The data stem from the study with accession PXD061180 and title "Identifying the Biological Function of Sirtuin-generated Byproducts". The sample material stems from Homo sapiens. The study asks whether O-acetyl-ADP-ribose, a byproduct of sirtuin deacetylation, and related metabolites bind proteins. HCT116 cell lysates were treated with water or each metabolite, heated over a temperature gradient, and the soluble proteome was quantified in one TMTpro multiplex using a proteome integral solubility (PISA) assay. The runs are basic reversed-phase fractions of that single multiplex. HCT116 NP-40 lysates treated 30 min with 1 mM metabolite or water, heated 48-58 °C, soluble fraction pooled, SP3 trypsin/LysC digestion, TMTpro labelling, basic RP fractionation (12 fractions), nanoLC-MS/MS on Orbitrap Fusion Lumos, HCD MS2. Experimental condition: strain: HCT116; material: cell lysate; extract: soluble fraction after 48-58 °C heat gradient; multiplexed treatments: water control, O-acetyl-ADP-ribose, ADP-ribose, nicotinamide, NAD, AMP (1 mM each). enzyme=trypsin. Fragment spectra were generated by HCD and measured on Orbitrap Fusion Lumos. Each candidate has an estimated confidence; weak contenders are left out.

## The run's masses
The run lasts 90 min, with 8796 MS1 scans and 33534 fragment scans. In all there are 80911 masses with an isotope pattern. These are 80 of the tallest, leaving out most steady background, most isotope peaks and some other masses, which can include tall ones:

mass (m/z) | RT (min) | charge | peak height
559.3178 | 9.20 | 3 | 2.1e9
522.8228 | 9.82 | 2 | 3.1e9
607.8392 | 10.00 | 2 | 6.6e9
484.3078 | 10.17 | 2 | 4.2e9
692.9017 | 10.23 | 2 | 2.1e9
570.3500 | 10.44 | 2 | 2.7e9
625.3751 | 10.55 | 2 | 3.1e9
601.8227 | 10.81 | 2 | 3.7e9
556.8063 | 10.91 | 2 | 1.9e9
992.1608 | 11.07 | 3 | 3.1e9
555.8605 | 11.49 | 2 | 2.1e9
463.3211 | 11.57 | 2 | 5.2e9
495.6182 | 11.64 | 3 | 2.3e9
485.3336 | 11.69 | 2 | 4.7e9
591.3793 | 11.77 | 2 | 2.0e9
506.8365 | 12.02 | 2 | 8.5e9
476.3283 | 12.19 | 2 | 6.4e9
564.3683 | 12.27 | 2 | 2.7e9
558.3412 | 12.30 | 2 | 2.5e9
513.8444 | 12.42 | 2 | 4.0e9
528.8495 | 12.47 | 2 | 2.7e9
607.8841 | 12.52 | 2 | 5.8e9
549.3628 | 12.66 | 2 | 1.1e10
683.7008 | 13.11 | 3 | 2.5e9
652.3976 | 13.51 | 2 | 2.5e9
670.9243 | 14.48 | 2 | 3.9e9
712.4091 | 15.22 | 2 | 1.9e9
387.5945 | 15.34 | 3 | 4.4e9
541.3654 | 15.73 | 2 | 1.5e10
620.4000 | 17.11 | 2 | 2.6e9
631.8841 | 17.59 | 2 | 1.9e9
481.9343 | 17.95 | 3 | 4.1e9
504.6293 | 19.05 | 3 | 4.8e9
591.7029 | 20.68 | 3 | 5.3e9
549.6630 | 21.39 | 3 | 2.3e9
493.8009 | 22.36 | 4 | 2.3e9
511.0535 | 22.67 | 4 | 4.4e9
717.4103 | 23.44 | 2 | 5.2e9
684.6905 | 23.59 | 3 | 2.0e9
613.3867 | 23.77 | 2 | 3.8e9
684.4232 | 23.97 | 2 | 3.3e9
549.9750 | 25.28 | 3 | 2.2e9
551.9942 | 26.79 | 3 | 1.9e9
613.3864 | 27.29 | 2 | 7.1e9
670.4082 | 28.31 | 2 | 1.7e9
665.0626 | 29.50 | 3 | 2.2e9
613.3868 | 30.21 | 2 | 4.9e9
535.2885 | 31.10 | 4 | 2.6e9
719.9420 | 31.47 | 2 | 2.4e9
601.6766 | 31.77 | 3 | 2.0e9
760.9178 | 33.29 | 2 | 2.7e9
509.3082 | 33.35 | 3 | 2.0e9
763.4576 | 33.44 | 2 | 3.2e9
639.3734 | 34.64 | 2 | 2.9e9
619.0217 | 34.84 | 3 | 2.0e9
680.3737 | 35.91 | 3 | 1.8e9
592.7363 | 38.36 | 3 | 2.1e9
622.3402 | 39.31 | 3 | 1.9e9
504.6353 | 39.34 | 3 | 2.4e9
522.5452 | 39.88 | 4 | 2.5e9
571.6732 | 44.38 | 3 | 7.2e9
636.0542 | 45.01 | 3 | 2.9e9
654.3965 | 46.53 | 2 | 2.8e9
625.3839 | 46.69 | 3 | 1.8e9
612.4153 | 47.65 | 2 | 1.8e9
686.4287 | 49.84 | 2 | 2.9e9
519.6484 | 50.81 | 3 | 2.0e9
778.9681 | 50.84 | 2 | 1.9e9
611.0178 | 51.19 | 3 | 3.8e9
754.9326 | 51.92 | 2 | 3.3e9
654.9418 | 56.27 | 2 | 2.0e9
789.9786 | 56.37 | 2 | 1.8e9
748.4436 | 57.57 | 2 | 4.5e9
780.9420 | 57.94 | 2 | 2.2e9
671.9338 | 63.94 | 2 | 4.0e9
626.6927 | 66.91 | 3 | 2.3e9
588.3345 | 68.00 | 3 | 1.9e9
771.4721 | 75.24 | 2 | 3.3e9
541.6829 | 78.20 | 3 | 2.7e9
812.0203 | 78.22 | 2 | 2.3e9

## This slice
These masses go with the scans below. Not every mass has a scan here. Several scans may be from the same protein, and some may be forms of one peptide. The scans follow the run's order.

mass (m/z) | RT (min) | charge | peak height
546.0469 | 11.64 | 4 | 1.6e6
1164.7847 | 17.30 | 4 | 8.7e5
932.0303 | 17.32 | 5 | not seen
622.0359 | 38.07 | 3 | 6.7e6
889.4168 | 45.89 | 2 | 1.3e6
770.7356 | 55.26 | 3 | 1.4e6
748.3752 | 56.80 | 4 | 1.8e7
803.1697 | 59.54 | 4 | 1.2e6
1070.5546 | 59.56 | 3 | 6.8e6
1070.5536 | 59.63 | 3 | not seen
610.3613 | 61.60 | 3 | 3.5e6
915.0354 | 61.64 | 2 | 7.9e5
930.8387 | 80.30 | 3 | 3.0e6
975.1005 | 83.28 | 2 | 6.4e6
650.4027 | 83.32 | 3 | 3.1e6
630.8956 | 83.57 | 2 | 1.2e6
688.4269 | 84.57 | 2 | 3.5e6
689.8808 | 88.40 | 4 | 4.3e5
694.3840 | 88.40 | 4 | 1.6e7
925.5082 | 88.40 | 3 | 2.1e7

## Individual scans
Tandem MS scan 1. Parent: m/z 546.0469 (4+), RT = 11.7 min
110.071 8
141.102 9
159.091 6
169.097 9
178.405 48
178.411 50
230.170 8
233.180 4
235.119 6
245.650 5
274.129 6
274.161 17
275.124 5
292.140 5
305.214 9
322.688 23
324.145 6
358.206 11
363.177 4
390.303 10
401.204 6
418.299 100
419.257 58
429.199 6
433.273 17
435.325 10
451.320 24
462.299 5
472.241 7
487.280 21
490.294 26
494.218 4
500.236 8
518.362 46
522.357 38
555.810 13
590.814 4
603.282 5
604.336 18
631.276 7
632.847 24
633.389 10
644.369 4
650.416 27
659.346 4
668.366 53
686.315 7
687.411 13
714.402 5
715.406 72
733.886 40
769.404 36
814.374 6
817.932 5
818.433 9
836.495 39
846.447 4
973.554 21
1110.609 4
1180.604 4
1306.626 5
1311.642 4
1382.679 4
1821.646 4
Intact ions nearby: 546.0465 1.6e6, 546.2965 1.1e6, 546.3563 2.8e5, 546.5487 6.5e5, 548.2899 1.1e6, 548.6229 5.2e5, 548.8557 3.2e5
Candidate: [TMTpro]-NAGPAMAGPHHWQAK[TMTpro]
Assignment confidence: secure
Protein: Protein FAM83G (FAM83G, A6ND36)
Peak identities:
mz,ion
110.071,Imm-H
141.102,PA-CO internal
159.091,Imm-W
169.097,PA internal
235.119,PH internal
275.124,HH internal
292.140,GPH internal
305.214,tag ion
324.145,HW internal
363.177,AGPH internal
419.257,b1
429.199,GPHH internal
451.320,y1
462.299,a2
487.280,y5 2+
490.294,b2
522.357,y2
555.810,y6 2+
604.336,y7 2+
632.847,y8 2+
633.389,y3-NH3
644.369,b4
650.416,y3
668.366,y9 2+
686.315,PHHWQ internal
687.411,a5
715.406,b5
733.886,y10 2+
769.404,y11 2+
817.932,y12 2+
818.433,y12 2+ isotope
836.495,y4
846.447,b6
973.554,y5
1110.609,y6

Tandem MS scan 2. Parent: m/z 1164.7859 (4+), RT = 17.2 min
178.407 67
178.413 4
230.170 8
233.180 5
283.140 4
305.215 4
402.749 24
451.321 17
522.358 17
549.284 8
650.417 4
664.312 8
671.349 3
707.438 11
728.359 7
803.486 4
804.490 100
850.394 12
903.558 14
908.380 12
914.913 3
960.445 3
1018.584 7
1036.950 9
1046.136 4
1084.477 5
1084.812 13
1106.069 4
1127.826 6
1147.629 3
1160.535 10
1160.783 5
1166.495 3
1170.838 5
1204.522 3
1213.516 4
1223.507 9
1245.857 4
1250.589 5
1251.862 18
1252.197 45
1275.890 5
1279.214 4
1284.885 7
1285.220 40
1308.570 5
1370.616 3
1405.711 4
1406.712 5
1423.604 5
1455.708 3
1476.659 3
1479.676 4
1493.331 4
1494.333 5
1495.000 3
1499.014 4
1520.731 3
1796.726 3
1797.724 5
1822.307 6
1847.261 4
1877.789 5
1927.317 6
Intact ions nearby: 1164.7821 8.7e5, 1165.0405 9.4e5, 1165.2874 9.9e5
Candidate: [TMTpro]-EDDEDK[TMTpro]DEDEEDEEDK[TMTpro]EEDEEEDVPGQAK[TMTpro]
Assignment confidence: secure
Protein: Calreticulin (CALR, P27797)
Peak identities:
mz,ion
283.140,PGQ internal
305.215,tag ion
402.749,y5 2+
451.321,y1
522.358,y2
549.284,b2
650.417,y3
664.312,b3
707.438,y4
728.359,b7 2+
804.490,y5
850.394,b9 2+
903.558,y6
908.380,b5
914.913,b10 2+
1018.584,y7
1036.950,b12 2+
1046.136,b18 3+
1084.477,b19 3+
1084.812,b19 3+ isotope
1106.069,y14 2+
1147.629,y8
1160.535,precursor-NH3 4+
1160.783,precursor-NH3 4+ isotope
1213.516,b22 3+
1223.507,b15 2+
1251.862,b23 3+
1252.197,b23 3+ isotope
1284.885,b24 3+
1405.711,y10
1406.712,y10 isotope
1455.708,b7
1520.731,y11

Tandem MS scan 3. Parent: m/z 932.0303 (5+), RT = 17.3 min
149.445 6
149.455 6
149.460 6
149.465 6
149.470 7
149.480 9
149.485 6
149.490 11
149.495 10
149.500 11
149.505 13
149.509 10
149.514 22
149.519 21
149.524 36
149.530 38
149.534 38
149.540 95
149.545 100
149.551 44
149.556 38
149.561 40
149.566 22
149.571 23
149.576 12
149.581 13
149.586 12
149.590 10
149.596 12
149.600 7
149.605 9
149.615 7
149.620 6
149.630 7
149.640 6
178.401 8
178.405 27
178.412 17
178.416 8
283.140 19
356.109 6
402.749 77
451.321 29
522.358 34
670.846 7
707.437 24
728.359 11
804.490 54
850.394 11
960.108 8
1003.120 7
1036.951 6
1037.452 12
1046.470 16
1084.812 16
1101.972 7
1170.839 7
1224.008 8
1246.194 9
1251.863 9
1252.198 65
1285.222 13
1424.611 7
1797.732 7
Same neutral mass as scan 2, at another charge and at about the same time. Recurring here: scan 2's b9 2+, b12 2+, b23 3+, y1, y2, y4, y5 and y5 2+.
Candidate: [TMTpro]-EDDEDK[TMTpro]DEDEEDEEDK[TMTpro]EEDEEEDVPGQAK[TMTpro]
Assignment confidence: probable
Protein: Calreticulin (CALR, P27797)
Peak identities:
mz,ion
283.140,PGQ internal
402.749,y5 2+
451.321,y1
522.358,y2
670.846,b6 2+
707.437,y4
728.359,b7 2+
804.490,y5
850.394,b9 2+
960.108,b16 3+
1003.120,b17 3+
1036.951,b12 2+
1037.452,b12 2+ isotope
1251.863,b23 3+

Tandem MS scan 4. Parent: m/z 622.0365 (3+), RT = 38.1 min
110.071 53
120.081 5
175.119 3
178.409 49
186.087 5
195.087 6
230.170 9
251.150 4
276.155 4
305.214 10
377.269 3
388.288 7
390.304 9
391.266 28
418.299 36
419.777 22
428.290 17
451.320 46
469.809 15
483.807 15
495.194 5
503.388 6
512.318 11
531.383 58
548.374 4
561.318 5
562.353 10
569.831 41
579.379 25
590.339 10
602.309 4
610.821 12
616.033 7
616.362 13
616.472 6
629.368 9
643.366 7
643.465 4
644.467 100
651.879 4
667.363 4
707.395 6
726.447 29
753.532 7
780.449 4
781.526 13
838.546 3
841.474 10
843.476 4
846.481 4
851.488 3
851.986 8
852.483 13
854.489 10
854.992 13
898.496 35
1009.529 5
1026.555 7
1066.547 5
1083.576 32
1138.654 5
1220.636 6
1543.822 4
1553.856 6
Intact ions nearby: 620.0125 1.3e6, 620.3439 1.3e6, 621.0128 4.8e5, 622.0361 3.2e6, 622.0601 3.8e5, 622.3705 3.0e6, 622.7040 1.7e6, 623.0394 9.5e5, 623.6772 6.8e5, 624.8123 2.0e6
Candidate: [TMTpro]-LILHGQGDFQK[TMTpro]
Assignment confidence: secure
Protein: Alpha-protein kinase 1 (ALPK1, Q96QP1)
Peak identities:
mz,ion
110.071,Imm-H
120.081,Imm-F
186.087,GQ internal
195.087,HG internal
251.150,LH internal
305.214,tag ion
390.304,a1
391.266,b4 2+
418.299,b1
419.777,b5 2+
451.320,y1
483.807,b6 2+
503.388,a2
512.318,b7 2+
531.383,b2
561.318,b8-NH3 2+
562.353,y2-NH3
569.831,b8 2+
579.379,y2
602.309,y8-NH3 2+
610.821,y8 2+
616.033,precursor-H2O 3+
616.362,precursor-NH3 3+
616.472,a3
643.366,b9 2+
644.467,b3
667.363,y9 2+
707.395,b10 2+
726.447,y3
753.532,a4
781.526,b4
838.546,b5
841.474,y4
898.496,y5
1009.529,y6-NH3
1026.555,y6
1066.547,y7-NH3
1083.576,y7
1138.654,b8
1220.636,y8

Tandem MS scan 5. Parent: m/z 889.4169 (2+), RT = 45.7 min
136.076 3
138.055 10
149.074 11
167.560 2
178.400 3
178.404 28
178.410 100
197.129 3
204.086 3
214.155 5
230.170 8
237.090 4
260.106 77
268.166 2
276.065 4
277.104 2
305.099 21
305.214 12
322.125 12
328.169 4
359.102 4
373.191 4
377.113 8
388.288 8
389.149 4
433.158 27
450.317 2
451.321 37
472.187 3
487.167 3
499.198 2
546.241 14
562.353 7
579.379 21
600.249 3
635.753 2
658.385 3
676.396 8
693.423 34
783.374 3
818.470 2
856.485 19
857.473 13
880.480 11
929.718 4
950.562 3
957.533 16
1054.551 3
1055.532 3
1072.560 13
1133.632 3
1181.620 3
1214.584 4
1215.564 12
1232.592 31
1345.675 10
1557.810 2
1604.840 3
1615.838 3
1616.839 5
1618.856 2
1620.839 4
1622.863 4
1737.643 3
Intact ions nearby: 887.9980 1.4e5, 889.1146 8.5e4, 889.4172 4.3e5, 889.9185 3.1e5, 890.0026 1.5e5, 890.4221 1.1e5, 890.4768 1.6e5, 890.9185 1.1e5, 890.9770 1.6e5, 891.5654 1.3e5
Candidate: [Acetyl]-MMQIC[Carbamidomethyl]DTYNQK[TMTpro]
Assignment confidence: secure
Protein: Mid1-interacting protein 1 (MID1IP1, Q9NPA3)
Peak identities:
mz,ion
136.076,Imm-Y
260.106,MQ internal
276.065,C[Carbamidomethyl]D internal
277.104,a2
305.099,b2
305.214,tag ion
359.102,C[Carbamidomethyl]DT-H2O internal
373.191,MQI internal
377.113,C[Carbamidomethyl]DT internal
389.149,IC[Carbamidomethyl]D internal
433.158,b3
451.321,y1
546.241,b4
562.353,y2-NH3
579.379,y2
676.396,y3-NH3
693.423,y3
856.485,y4
957.533,y5
1054.551,y6-H2O
1055.532,y6-NH3
1072.560,y6
1214.584,y7-H2O
1215.564,y7-NH3
1232.592,y7
1345.675,y8

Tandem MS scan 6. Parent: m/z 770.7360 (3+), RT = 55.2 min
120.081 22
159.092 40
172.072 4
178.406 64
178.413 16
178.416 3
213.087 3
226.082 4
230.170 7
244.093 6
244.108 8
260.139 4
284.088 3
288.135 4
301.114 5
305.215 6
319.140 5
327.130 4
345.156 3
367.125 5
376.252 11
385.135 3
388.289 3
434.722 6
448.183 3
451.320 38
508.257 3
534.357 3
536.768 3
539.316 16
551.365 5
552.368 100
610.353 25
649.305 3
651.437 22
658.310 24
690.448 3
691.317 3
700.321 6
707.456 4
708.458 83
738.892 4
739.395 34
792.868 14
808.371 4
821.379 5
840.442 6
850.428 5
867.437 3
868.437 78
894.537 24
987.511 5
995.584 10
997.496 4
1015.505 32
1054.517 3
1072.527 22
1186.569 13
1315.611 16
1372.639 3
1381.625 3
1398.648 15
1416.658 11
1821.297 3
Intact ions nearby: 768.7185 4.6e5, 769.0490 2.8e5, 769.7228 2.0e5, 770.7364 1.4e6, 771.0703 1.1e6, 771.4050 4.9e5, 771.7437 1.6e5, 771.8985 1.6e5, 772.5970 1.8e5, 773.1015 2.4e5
Candidate: [TMTpro]-AYAEEFGNETWGVTK[TMTpro]
Assignment confidence: secure
Protein: Calreticulin (CALR, P27797)
Peak identities:
mz,ion
120.081,Imm-F
159.092,Imm-W
172.072,GN internal
226.082,NE-H2O internal
244.093,NE internal
244.108,WG internal
260.139,TW-CO internal
288.135,TW internal
301.114,GNE internal
305.215,tag ion
319.140,FGN internal
345.156,TWG internal
376.252,b1
448.183,EFGN internal
451.320,y1
534.357,y2-H2O
539.316,b2
552.368,y2
610.353,b3
651.437,y3
690.448,y4-H2O
708.458,y4
739.395,b4
840.442,a5
850.428,b5-H2O
868.437,b5
894.537,y5
987.511,a6
995.584,y6
997.496,b6-H2O
1015.505,b6
1054.517,b7-H2O
1072.527,b7
1186.569,b8
1315.611,b9
1398.648,b10-H2O
1416.658,b10

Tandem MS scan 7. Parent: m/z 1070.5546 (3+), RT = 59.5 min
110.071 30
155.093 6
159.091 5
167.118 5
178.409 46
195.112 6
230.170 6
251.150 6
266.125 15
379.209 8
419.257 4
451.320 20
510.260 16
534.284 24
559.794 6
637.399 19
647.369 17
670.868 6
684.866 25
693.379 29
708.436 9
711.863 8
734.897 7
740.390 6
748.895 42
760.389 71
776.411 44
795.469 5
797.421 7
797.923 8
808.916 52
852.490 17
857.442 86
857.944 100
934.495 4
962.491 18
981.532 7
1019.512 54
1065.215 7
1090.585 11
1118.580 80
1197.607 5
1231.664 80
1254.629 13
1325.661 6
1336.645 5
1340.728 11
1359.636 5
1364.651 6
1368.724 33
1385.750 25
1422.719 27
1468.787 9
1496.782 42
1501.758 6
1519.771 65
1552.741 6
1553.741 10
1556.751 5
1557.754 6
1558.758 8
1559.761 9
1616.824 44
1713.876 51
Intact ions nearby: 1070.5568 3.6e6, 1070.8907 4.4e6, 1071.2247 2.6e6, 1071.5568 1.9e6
Candidate: [TMTpro]-NDIEWGVLHQPPPPAGSEEGSAWK[TMTpro]
Assignment confidence: secure
Protein: Mid1-interacting protein 1 (MID1IP1, Q9NPA3)
Peak identities:
mz,ion
110.071,Imm-H
159.091,Imm-W
167.118,PP-CO internal
195.112,PP internal
251.150,LH internal
266.125,HQ internal
379.209,LHQ internal
419.257,b1
451.320,y1
534.284,b2
637.399,y2
647.369,b3
684.866,b9 2+
708.436,y3
711.863,y11 2+
748.895,b10 2+
760.389,y12 2+
776.411,b4
795.469,y4
797.421,b11 2+
797.923,b11 2+ isotope
808.916,y13 2+
852.490,y5
857.442,y14 2+
857.944,y14 2+ isotope
934.495,b14-NH3 2+
962.491,b5
981.532,y6
1019.512,b6
1090.585,a7
1118.580,b7
1197.607,y8
1231.664,b8
1254.629,y9
1325.661,y10
1340.728,a9
1368.724,b9
1422.719,y11
1468.787,a10
1496.782,b10
1501.758,y12-H2O
1519.771,y12
1616.824,y13
1713.876,y14

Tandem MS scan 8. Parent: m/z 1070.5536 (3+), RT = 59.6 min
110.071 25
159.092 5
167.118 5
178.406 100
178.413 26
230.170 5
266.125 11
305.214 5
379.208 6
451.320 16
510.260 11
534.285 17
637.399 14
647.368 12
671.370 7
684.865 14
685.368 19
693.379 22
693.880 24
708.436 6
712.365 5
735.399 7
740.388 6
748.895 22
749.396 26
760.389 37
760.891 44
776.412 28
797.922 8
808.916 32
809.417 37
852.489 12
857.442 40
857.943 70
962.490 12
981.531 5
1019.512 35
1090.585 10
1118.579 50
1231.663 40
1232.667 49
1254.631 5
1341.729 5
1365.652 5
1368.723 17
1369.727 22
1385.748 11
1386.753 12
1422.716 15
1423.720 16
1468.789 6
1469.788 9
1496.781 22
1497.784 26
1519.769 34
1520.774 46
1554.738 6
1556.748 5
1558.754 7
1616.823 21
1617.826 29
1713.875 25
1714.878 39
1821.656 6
The same precursor as scan 7 and at about the same time. Recurring here: that scan's y9, y11, y12, y12 2+, y13, y13 2+, y14 and y14 2+.
Candidate: [TMTpro]-NDIEWGVLHQPPPPAGSEEGSAWK[TMTpro]
Assignment confidence: secure
Protein: Mid1-interacting protein 1 (MID1IP1, Q9NPA3)
Peak identities:
mz,ion
110.071,Imm-H
159.092,Imm-W
266.125,HQ internal
305.214,tag ion
379.208,LHQ internal
451.320,y1
534.285,b2
637.399,y2
647.368,b3
684.865,b9 2+
685.368,b9 2+ isotope
708.436,y3
740.388,b10-NH3 2+
748.895,b10 2+
749.396,b10 2+ isotope
760.389,y12 2+
760.891,y12 2+ isotope
776.412,b4
808.916,y13 2+
809.417,y13 2+ isotope
852.489,y5
857.442,y14 2+
857.943,y14 2+ isotope
962.490,b5
981.531,y6
1019.512,b6
1090.585,a7
1118.579,b7
1231.663,b8
1232.667,b8 isotope
1254.631,y9
1368.723,b9
1369.727,b9 isotope
1422.716,y11
1423.720,y11 isotope
1468.789,a10
1469.788,a10 isotope
1496.781,b10
1497.784,b10 isotope
1519.769,y12
1520.774,y12 isotope
1616.823,y13
1617.826,y13 isotope
1713.875,y14
1714.878,y14 isotope

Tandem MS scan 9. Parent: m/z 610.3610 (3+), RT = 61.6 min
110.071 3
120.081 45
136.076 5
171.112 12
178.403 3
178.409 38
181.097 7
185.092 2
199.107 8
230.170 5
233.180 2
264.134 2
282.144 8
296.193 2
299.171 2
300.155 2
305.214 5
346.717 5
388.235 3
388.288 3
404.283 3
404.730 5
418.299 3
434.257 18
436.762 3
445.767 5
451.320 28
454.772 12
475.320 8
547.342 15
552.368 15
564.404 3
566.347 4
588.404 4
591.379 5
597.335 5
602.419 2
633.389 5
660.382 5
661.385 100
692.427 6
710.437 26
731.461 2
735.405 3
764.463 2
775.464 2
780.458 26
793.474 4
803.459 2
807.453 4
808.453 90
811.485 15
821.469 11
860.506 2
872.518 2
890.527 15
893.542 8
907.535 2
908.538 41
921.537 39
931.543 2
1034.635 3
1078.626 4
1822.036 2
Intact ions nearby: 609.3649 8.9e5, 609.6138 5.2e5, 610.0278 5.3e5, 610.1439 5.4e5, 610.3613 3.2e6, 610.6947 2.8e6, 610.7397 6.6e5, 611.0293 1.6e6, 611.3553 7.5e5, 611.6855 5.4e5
Candidate: [TMTpro]-ELNFLPTTGTK[TMTpro]
Assignment confidence: secure
Protein: 26S proteasome non-ATPase regulatory subunit 8 (PSMD8, P48556)
Peak identities:
mz,ion
120.081,Imm-F
171.112,PT-CO internal
181.097,PT-H2O internal
199.107,PT internal
282.144,PTT-H2O internal
296.193,y3-H2O 2+
300.155,PTT internal
305.214,tag ion
346.717,y4-H2O 2+
434.257,b1
445.767,y6-H2O 2+
451.320,y1
454.772,y6 2+
547.342,b2
552.368,y2
591.379,y3-H2O
633.389,a3
661.385,b3
692.427,y4-H2O
710.437,y4
780.458,a4
793.474,y5-H2O
808.453,b4
811.485,y5
890.527,y6-H2O
893.542,a5
908.538,y6
921.537,b5

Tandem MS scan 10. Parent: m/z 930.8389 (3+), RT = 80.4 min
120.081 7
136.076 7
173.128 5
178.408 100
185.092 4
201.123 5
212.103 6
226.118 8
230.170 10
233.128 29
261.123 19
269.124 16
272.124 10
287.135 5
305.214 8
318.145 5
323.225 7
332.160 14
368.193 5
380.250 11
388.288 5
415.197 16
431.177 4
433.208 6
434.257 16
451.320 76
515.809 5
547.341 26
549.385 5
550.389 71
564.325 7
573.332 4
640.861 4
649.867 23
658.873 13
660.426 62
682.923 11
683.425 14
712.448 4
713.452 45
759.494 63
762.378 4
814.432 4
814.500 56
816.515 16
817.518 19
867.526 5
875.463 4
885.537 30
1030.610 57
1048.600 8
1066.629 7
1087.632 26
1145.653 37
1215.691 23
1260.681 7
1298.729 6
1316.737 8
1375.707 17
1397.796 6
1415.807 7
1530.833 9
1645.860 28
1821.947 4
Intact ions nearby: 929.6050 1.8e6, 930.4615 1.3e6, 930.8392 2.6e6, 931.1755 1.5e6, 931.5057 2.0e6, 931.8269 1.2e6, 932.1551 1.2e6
Candidate: unidentified

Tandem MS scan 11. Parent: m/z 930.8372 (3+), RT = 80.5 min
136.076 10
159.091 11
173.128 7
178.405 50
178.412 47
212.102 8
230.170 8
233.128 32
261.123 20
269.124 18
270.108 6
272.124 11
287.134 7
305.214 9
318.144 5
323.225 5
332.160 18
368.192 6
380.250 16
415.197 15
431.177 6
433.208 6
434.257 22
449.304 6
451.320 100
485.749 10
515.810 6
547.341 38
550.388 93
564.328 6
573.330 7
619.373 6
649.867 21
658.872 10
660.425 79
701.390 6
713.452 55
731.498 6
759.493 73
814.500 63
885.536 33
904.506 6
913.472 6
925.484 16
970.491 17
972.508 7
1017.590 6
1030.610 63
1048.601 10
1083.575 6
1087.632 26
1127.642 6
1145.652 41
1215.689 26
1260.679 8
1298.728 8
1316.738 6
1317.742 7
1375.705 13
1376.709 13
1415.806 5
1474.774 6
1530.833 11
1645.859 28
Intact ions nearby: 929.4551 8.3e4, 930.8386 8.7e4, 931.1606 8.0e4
Candidate: unknown

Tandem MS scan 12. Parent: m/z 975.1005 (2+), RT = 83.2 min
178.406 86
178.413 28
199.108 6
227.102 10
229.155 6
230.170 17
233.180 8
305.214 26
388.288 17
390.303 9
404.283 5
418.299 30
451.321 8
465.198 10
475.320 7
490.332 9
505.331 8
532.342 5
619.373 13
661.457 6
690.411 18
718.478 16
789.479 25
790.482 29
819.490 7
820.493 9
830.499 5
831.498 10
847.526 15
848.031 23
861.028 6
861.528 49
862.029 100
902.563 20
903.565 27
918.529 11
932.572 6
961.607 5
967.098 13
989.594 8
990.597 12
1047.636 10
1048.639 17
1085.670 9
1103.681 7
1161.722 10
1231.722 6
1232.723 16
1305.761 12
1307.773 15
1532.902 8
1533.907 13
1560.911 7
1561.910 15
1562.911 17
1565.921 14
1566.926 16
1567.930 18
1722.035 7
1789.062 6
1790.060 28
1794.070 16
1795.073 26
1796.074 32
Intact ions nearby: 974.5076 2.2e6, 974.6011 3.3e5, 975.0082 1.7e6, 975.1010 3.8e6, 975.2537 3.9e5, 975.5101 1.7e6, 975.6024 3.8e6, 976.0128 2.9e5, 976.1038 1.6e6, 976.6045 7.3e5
Candidate: [TMTpro]-LGGSAVISLEGK[TMTpro]PL
Assignment confidence: secure
Protein: Cofilin-1 (CFL1, P23528)
Peak identities:
mz,ion
229.155,y2
305.214,tag ion
390.303,a1
418.299,b1
475.320,b2
532.342,b3
619.373,b4
661.457,y3
690.411,b5
718.478,y4
789.479,b6
830.499,y5-NH3
847.526,y5
861.028,b12 2+
902.563,b7
961.607,a8
989.594,b8
1047.636,y7
1231.722,b10

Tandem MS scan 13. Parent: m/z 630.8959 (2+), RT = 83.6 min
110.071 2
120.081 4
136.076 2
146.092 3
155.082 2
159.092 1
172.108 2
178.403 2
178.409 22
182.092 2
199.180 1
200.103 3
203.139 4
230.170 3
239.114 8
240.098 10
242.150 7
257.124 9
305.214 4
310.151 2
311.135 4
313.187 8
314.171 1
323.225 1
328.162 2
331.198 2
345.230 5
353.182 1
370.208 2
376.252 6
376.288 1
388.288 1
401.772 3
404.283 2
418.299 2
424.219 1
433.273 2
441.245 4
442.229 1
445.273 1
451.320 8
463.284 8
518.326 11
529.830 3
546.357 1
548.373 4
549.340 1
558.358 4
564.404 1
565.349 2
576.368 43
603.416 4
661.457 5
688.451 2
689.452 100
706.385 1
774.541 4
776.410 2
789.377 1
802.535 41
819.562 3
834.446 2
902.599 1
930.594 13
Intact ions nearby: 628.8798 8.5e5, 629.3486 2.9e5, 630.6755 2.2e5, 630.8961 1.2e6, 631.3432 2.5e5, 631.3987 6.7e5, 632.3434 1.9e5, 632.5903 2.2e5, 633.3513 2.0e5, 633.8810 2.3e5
Candidate: [TMTpro]-ASLLIQQAL
Assignment confidence: secure
Protein: Ribosome quality control complex subunit TCF25 (TCF25, Q9BQ70)
Peak identities:
mz,ion
172.108,QA-CO internal
200.103,QA internal
203.139,y2
242.150,IQ internal
257.124,QQ internal
305.214,tag ion
313.187,y3-H2O
314.171,y3-NH3
328.162,QQA internal
331.198,y3
370.208,IQQ internal
376.252,b1
441.245,y4-H2O
442.229,y4-NH3
445.273,b2-H2O
463.284,b2
548.373,a3
558.358,b3-H2O
576.368,b3
661.457,a4
689.452,b4
774.541,a5
802.535,b5
902.599,a6
930.594,b6

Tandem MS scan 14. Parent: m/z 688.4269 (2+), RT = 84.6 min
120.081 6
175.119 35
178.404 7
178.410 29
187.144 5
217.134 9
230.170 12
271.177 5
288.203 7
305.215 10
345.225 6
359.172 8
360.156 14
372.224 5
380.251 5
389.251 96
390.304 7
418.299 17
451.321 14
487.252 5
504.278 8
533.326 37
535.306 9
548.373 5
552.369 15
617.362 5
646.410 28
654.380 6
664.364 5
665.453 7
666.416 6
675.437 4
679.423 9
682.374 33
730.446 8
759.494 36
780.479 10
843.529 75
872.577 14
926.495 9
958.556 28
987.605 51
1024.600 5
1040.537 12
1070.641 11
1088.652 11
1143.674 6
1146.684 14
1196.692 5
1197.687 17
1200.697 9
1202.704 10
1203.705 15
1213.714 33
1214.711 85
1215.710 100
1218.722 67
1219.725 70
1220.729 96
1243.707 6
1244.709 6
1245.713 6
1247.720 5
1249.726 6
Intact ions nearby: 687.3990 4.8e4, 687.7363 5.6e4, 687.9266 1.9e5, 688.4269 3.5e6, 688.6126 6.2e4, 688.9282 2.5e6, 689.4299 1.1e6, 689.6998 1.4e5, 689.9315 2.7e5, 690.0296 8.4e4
Candidate: [TMTpro]-IDILLDTIR
Assignment confidence: secure
Protein: 26S proteasome non-ATPase regulatory subunit 8 (PSMD8, P48556)
Peak identities:
mz,ion
175.119,y1
271.177,y2-NH3
288.203,y2
305.215,tag ion
372.224,y3-NH3
389.251,y3
390.304,a1
418.299,b1
487.252,y4-NH3
504.278,y4
533.326,b2
617.362,y5
646.410,b3
679.423,precursor-H2O 2+
730.446,y6
759.494,b4
843.529,y7
872.577,b5
958.556,y8
987.605,b6
1070.641,b7-H2O
1088.652,b7

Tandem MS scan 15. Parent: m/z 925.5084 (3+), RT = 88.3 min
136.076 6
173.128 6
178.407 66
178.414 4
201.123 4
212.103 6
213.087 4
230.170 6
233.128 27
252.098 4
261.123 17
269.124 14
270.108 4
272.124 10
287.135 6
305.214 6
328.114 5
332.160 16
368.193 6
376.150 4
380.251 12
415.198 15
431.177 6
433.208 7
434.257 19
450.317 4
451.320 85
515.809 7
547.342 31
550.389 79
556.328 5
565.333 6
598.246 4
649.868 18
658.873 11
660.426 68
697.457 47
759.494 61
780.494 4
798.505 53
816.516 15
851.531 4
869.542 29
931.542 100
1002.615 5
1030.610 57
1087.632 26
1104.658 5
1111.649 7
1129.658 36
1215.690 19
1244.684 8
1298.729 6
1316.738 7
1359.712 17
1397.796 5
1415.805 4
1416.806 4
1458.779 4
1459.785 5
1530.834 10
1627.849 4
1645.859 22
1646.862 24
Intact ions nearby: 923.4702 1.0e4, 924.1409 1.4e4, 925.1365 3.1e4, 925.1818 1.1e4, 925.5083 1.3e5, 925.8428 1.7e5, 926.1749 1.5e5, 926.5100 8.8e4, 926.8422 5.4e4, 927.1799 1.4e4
Candidate: [TMTpro]-EILVGDVGQTVDDPYATFVK[TMTpro]
Assignment confidence: secure
Protein: Cofilin-1 (CFL1, P23528)
Peak identities:
mz,ion
136.076,Imm-Y
173.128,TV-CO internal
201.123,TV internal
213.087,DP internal
233.128,PY-CO internal
261.123,PY internal
269.124,GQT-H2O internal
272.124,VGD internal
287.135,GQT internal
305.214,tag ion
328.114,DDP internal
332.160,PYA internal
376.150,DPY internal
431.177,TVDD internal
433.208,PYAT internal
434.257,b1
451.320,y1
547.342,b2
550.389,y2
556.328,y7-H2O 2+
565.333,y7 2+
660.426,b3
697.457,y3
759.494,b4
780.494,y4-H2O
798.505,y4
816.516,b5
851.531,y5-H2O
869.542,y5
931.542,b6
1002.615,a7
1030.610,b7
1087.632,b8
1111.649,y7-H2O
1129.658,y7
1215.690,b9
1244.684,y8
1298.729,b10-H2O
1316.738,b10
1359.712,y9
1397.796,b11-H2O
1415.805,b11
1416.806,b11 isotope
1458.779,y10
1459.785,y10 isotope
1530.834,b12
1627.849,b13-H2O
1645.859,b13
1646.862,b13 isotope

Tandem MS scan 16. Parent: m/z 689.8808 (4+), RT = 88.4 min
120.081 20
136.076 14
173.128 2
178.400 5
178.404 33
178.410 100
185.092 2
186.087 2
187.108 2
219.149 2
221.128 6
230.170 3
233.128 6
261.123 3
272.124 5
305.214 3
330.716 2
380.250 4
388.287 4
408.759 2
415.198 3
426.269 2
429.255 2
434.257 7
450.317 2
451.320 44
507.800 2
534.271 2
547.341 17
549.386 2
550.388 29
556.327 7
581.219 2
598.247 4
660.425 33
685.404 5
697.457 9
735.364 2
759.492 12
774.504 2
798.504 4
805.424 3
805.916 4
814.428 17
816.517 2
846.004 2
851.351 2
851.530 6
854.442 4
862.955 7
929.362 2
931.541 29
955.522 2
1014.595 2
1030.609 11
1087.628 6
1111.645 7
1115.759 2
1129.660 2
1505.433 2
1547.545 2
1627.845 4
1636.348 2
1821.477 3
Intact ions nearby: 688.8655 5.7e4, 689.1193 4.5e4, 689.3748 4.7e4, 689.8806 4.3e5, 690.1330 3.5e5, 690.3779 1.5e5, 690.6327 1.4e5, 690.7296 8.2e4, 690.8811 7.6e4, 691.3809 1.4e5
Relative to scan 15, this peptide measures about 18.01 Da lighter. The peaks in common include that scan's b4, b5, b6, b7, b8, y1, y2 and y3. Moved by the same mass, divided by the ion's charge: scan 15's y5 to 851.530, y7 to 1111.645, y7 2+ to 556.327.
Candidate: [TMTpro]-EILVGDVGQTVDDPYAT[Dehydrated]FVK[TMTpro]
Assignment confidence: favoured
Protein: Cofilin-1 (CFL1, P23528), if the peptide is right
Peak identities:
mz,ion
120.081,Imm-F
136.076,Imm-Y
186.087,GQ internal
233.128,PY-CO internal
261.123,PY internal
272.124,VGD internal
305.214,tag ion
415.198,PYAT[Dehydrated] internal
426.269,y5 2+
434.257,b1
451.320,y1
507.800,y6 2+
547.341,b2
550.388,y2
556.327,y7 2+
660.425,b3
697.457,y3
759.492,b4
798.504,b5-H2O
816.517,b5
851.530,y5
931.541,b6
1014.595,y6
1030.609,b7
1087.628,b8
1111.645,y7
1627.845,b13-H2O

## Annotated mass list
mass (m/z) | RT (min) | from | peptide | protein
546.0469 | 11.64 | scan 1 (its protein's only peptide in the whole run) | [TMTpro]-NAGPAMAGPHHWQAK[TMTpro] | FAM83G (rests on one peptide)
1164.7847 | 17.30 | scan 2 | [TMTpro]-EDDEDK[TMTpro]DEDEEDEEDK[TMTpro]EEDEEEDVPGQAK[TMTpro] | CALR
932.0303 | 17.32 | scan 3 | [TMTpro]-EDDEDK[TMTpro]DEDEEDEEDK[TMTpro]EEDEEEDVPGQAK[TMTpro] | CALR
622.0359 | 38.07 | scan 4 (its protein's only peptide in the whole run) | [TMTpro]-LILHGQGDFQK[TMTpro] | ALPK1 (rests on one peptide)
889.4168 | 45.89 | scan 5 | [Acetyl]-MMQIC[Carbamidomethyl]DTYNQK[TMTpro] | MID1IP1
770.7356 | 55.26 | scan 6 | [TMTpro]-AYAEEFGNETWGVTK[TMTpro] | CALR
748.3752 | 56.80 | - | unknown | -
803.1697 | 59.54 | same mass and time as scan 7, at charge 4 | [TMTpro]-NDIEWGVLHQPPPPAGSEEGSAWK[TMTpro] | MID1IP1
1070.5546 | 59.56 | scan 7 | [TMTpro]-NDIEWGVLHQPPPPAGSEEGSAWK[TMTpro] | MID1IP1
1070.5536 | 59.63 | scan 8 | [TMTpro]-NDIEWGVLHQPPPPAGSEEGSAWK[TMTpro] | MID1IP1
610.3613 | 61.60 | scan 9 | [TMTpro]-ELNFLPTTGTK[TMTpro] | PSMD8
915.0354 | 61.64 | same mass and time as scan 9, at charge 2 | [TMTpro]-ELNFLPTTGTK[TMTpro] | PSMD8
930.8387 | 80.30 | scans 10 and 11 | unknown | -
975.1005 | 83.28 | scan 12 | [TMTpro]-LGGSAVISLEGK[TMTpro]PL | CFL1
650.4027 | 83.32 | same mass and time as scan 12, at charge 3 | [TMTpro]-LGGSAVISLEGK[TMTpro]PL | CFL1
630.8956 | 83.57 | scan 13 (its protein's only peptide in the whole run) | [TMTpro]-ASLLIQQAL | TCF25 (rests on one peptide)
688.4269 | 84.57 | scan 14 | [TMTpro]-IDILLDTIR | PSMD8
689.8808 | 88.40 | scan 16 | [TMTpro]-EILVGDVGQTVDDPYAT[Dehydrated]FVK[TMTpro] (uncertain) | CFL1, if the peptide is right
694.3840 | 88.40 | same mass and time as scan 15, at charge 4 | [TMTpro]-EILVGDVGQTVDDPYATFVK[TMTpro] | CFL1
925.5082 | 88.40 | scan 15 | [TMTpro]-EILVGDVGQTVDDPYATFVK[TMTpro] | CFL1

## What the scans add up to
- Scans 2, 3 and 6: 2 peptides of Calreticulin (CALR, P27797). These scans cover residues 337-351 and 386-414 of its 417 residues.
- Scans 5, 7 and 8: 2 peptides of Mid1-interacting protein 1 (MID1IP1, Q9NPA3). These scans cover residues 1-11 and 99-122 of its 183 residues.
- Scans 9 and 14: 2 peptides of 26S proteasome non-ATPase regulatory subunit 8 (PSMD8, P48556). These scans cover residues 125-135 and 260-268 of its 350 residues.
- Scans 12 and 15: 2 peptides of Cofilin-1 (CFL1, P23528). These scans cover residues 54-73 and 153-166 of its 166 residues. Scan 16 may belong here too.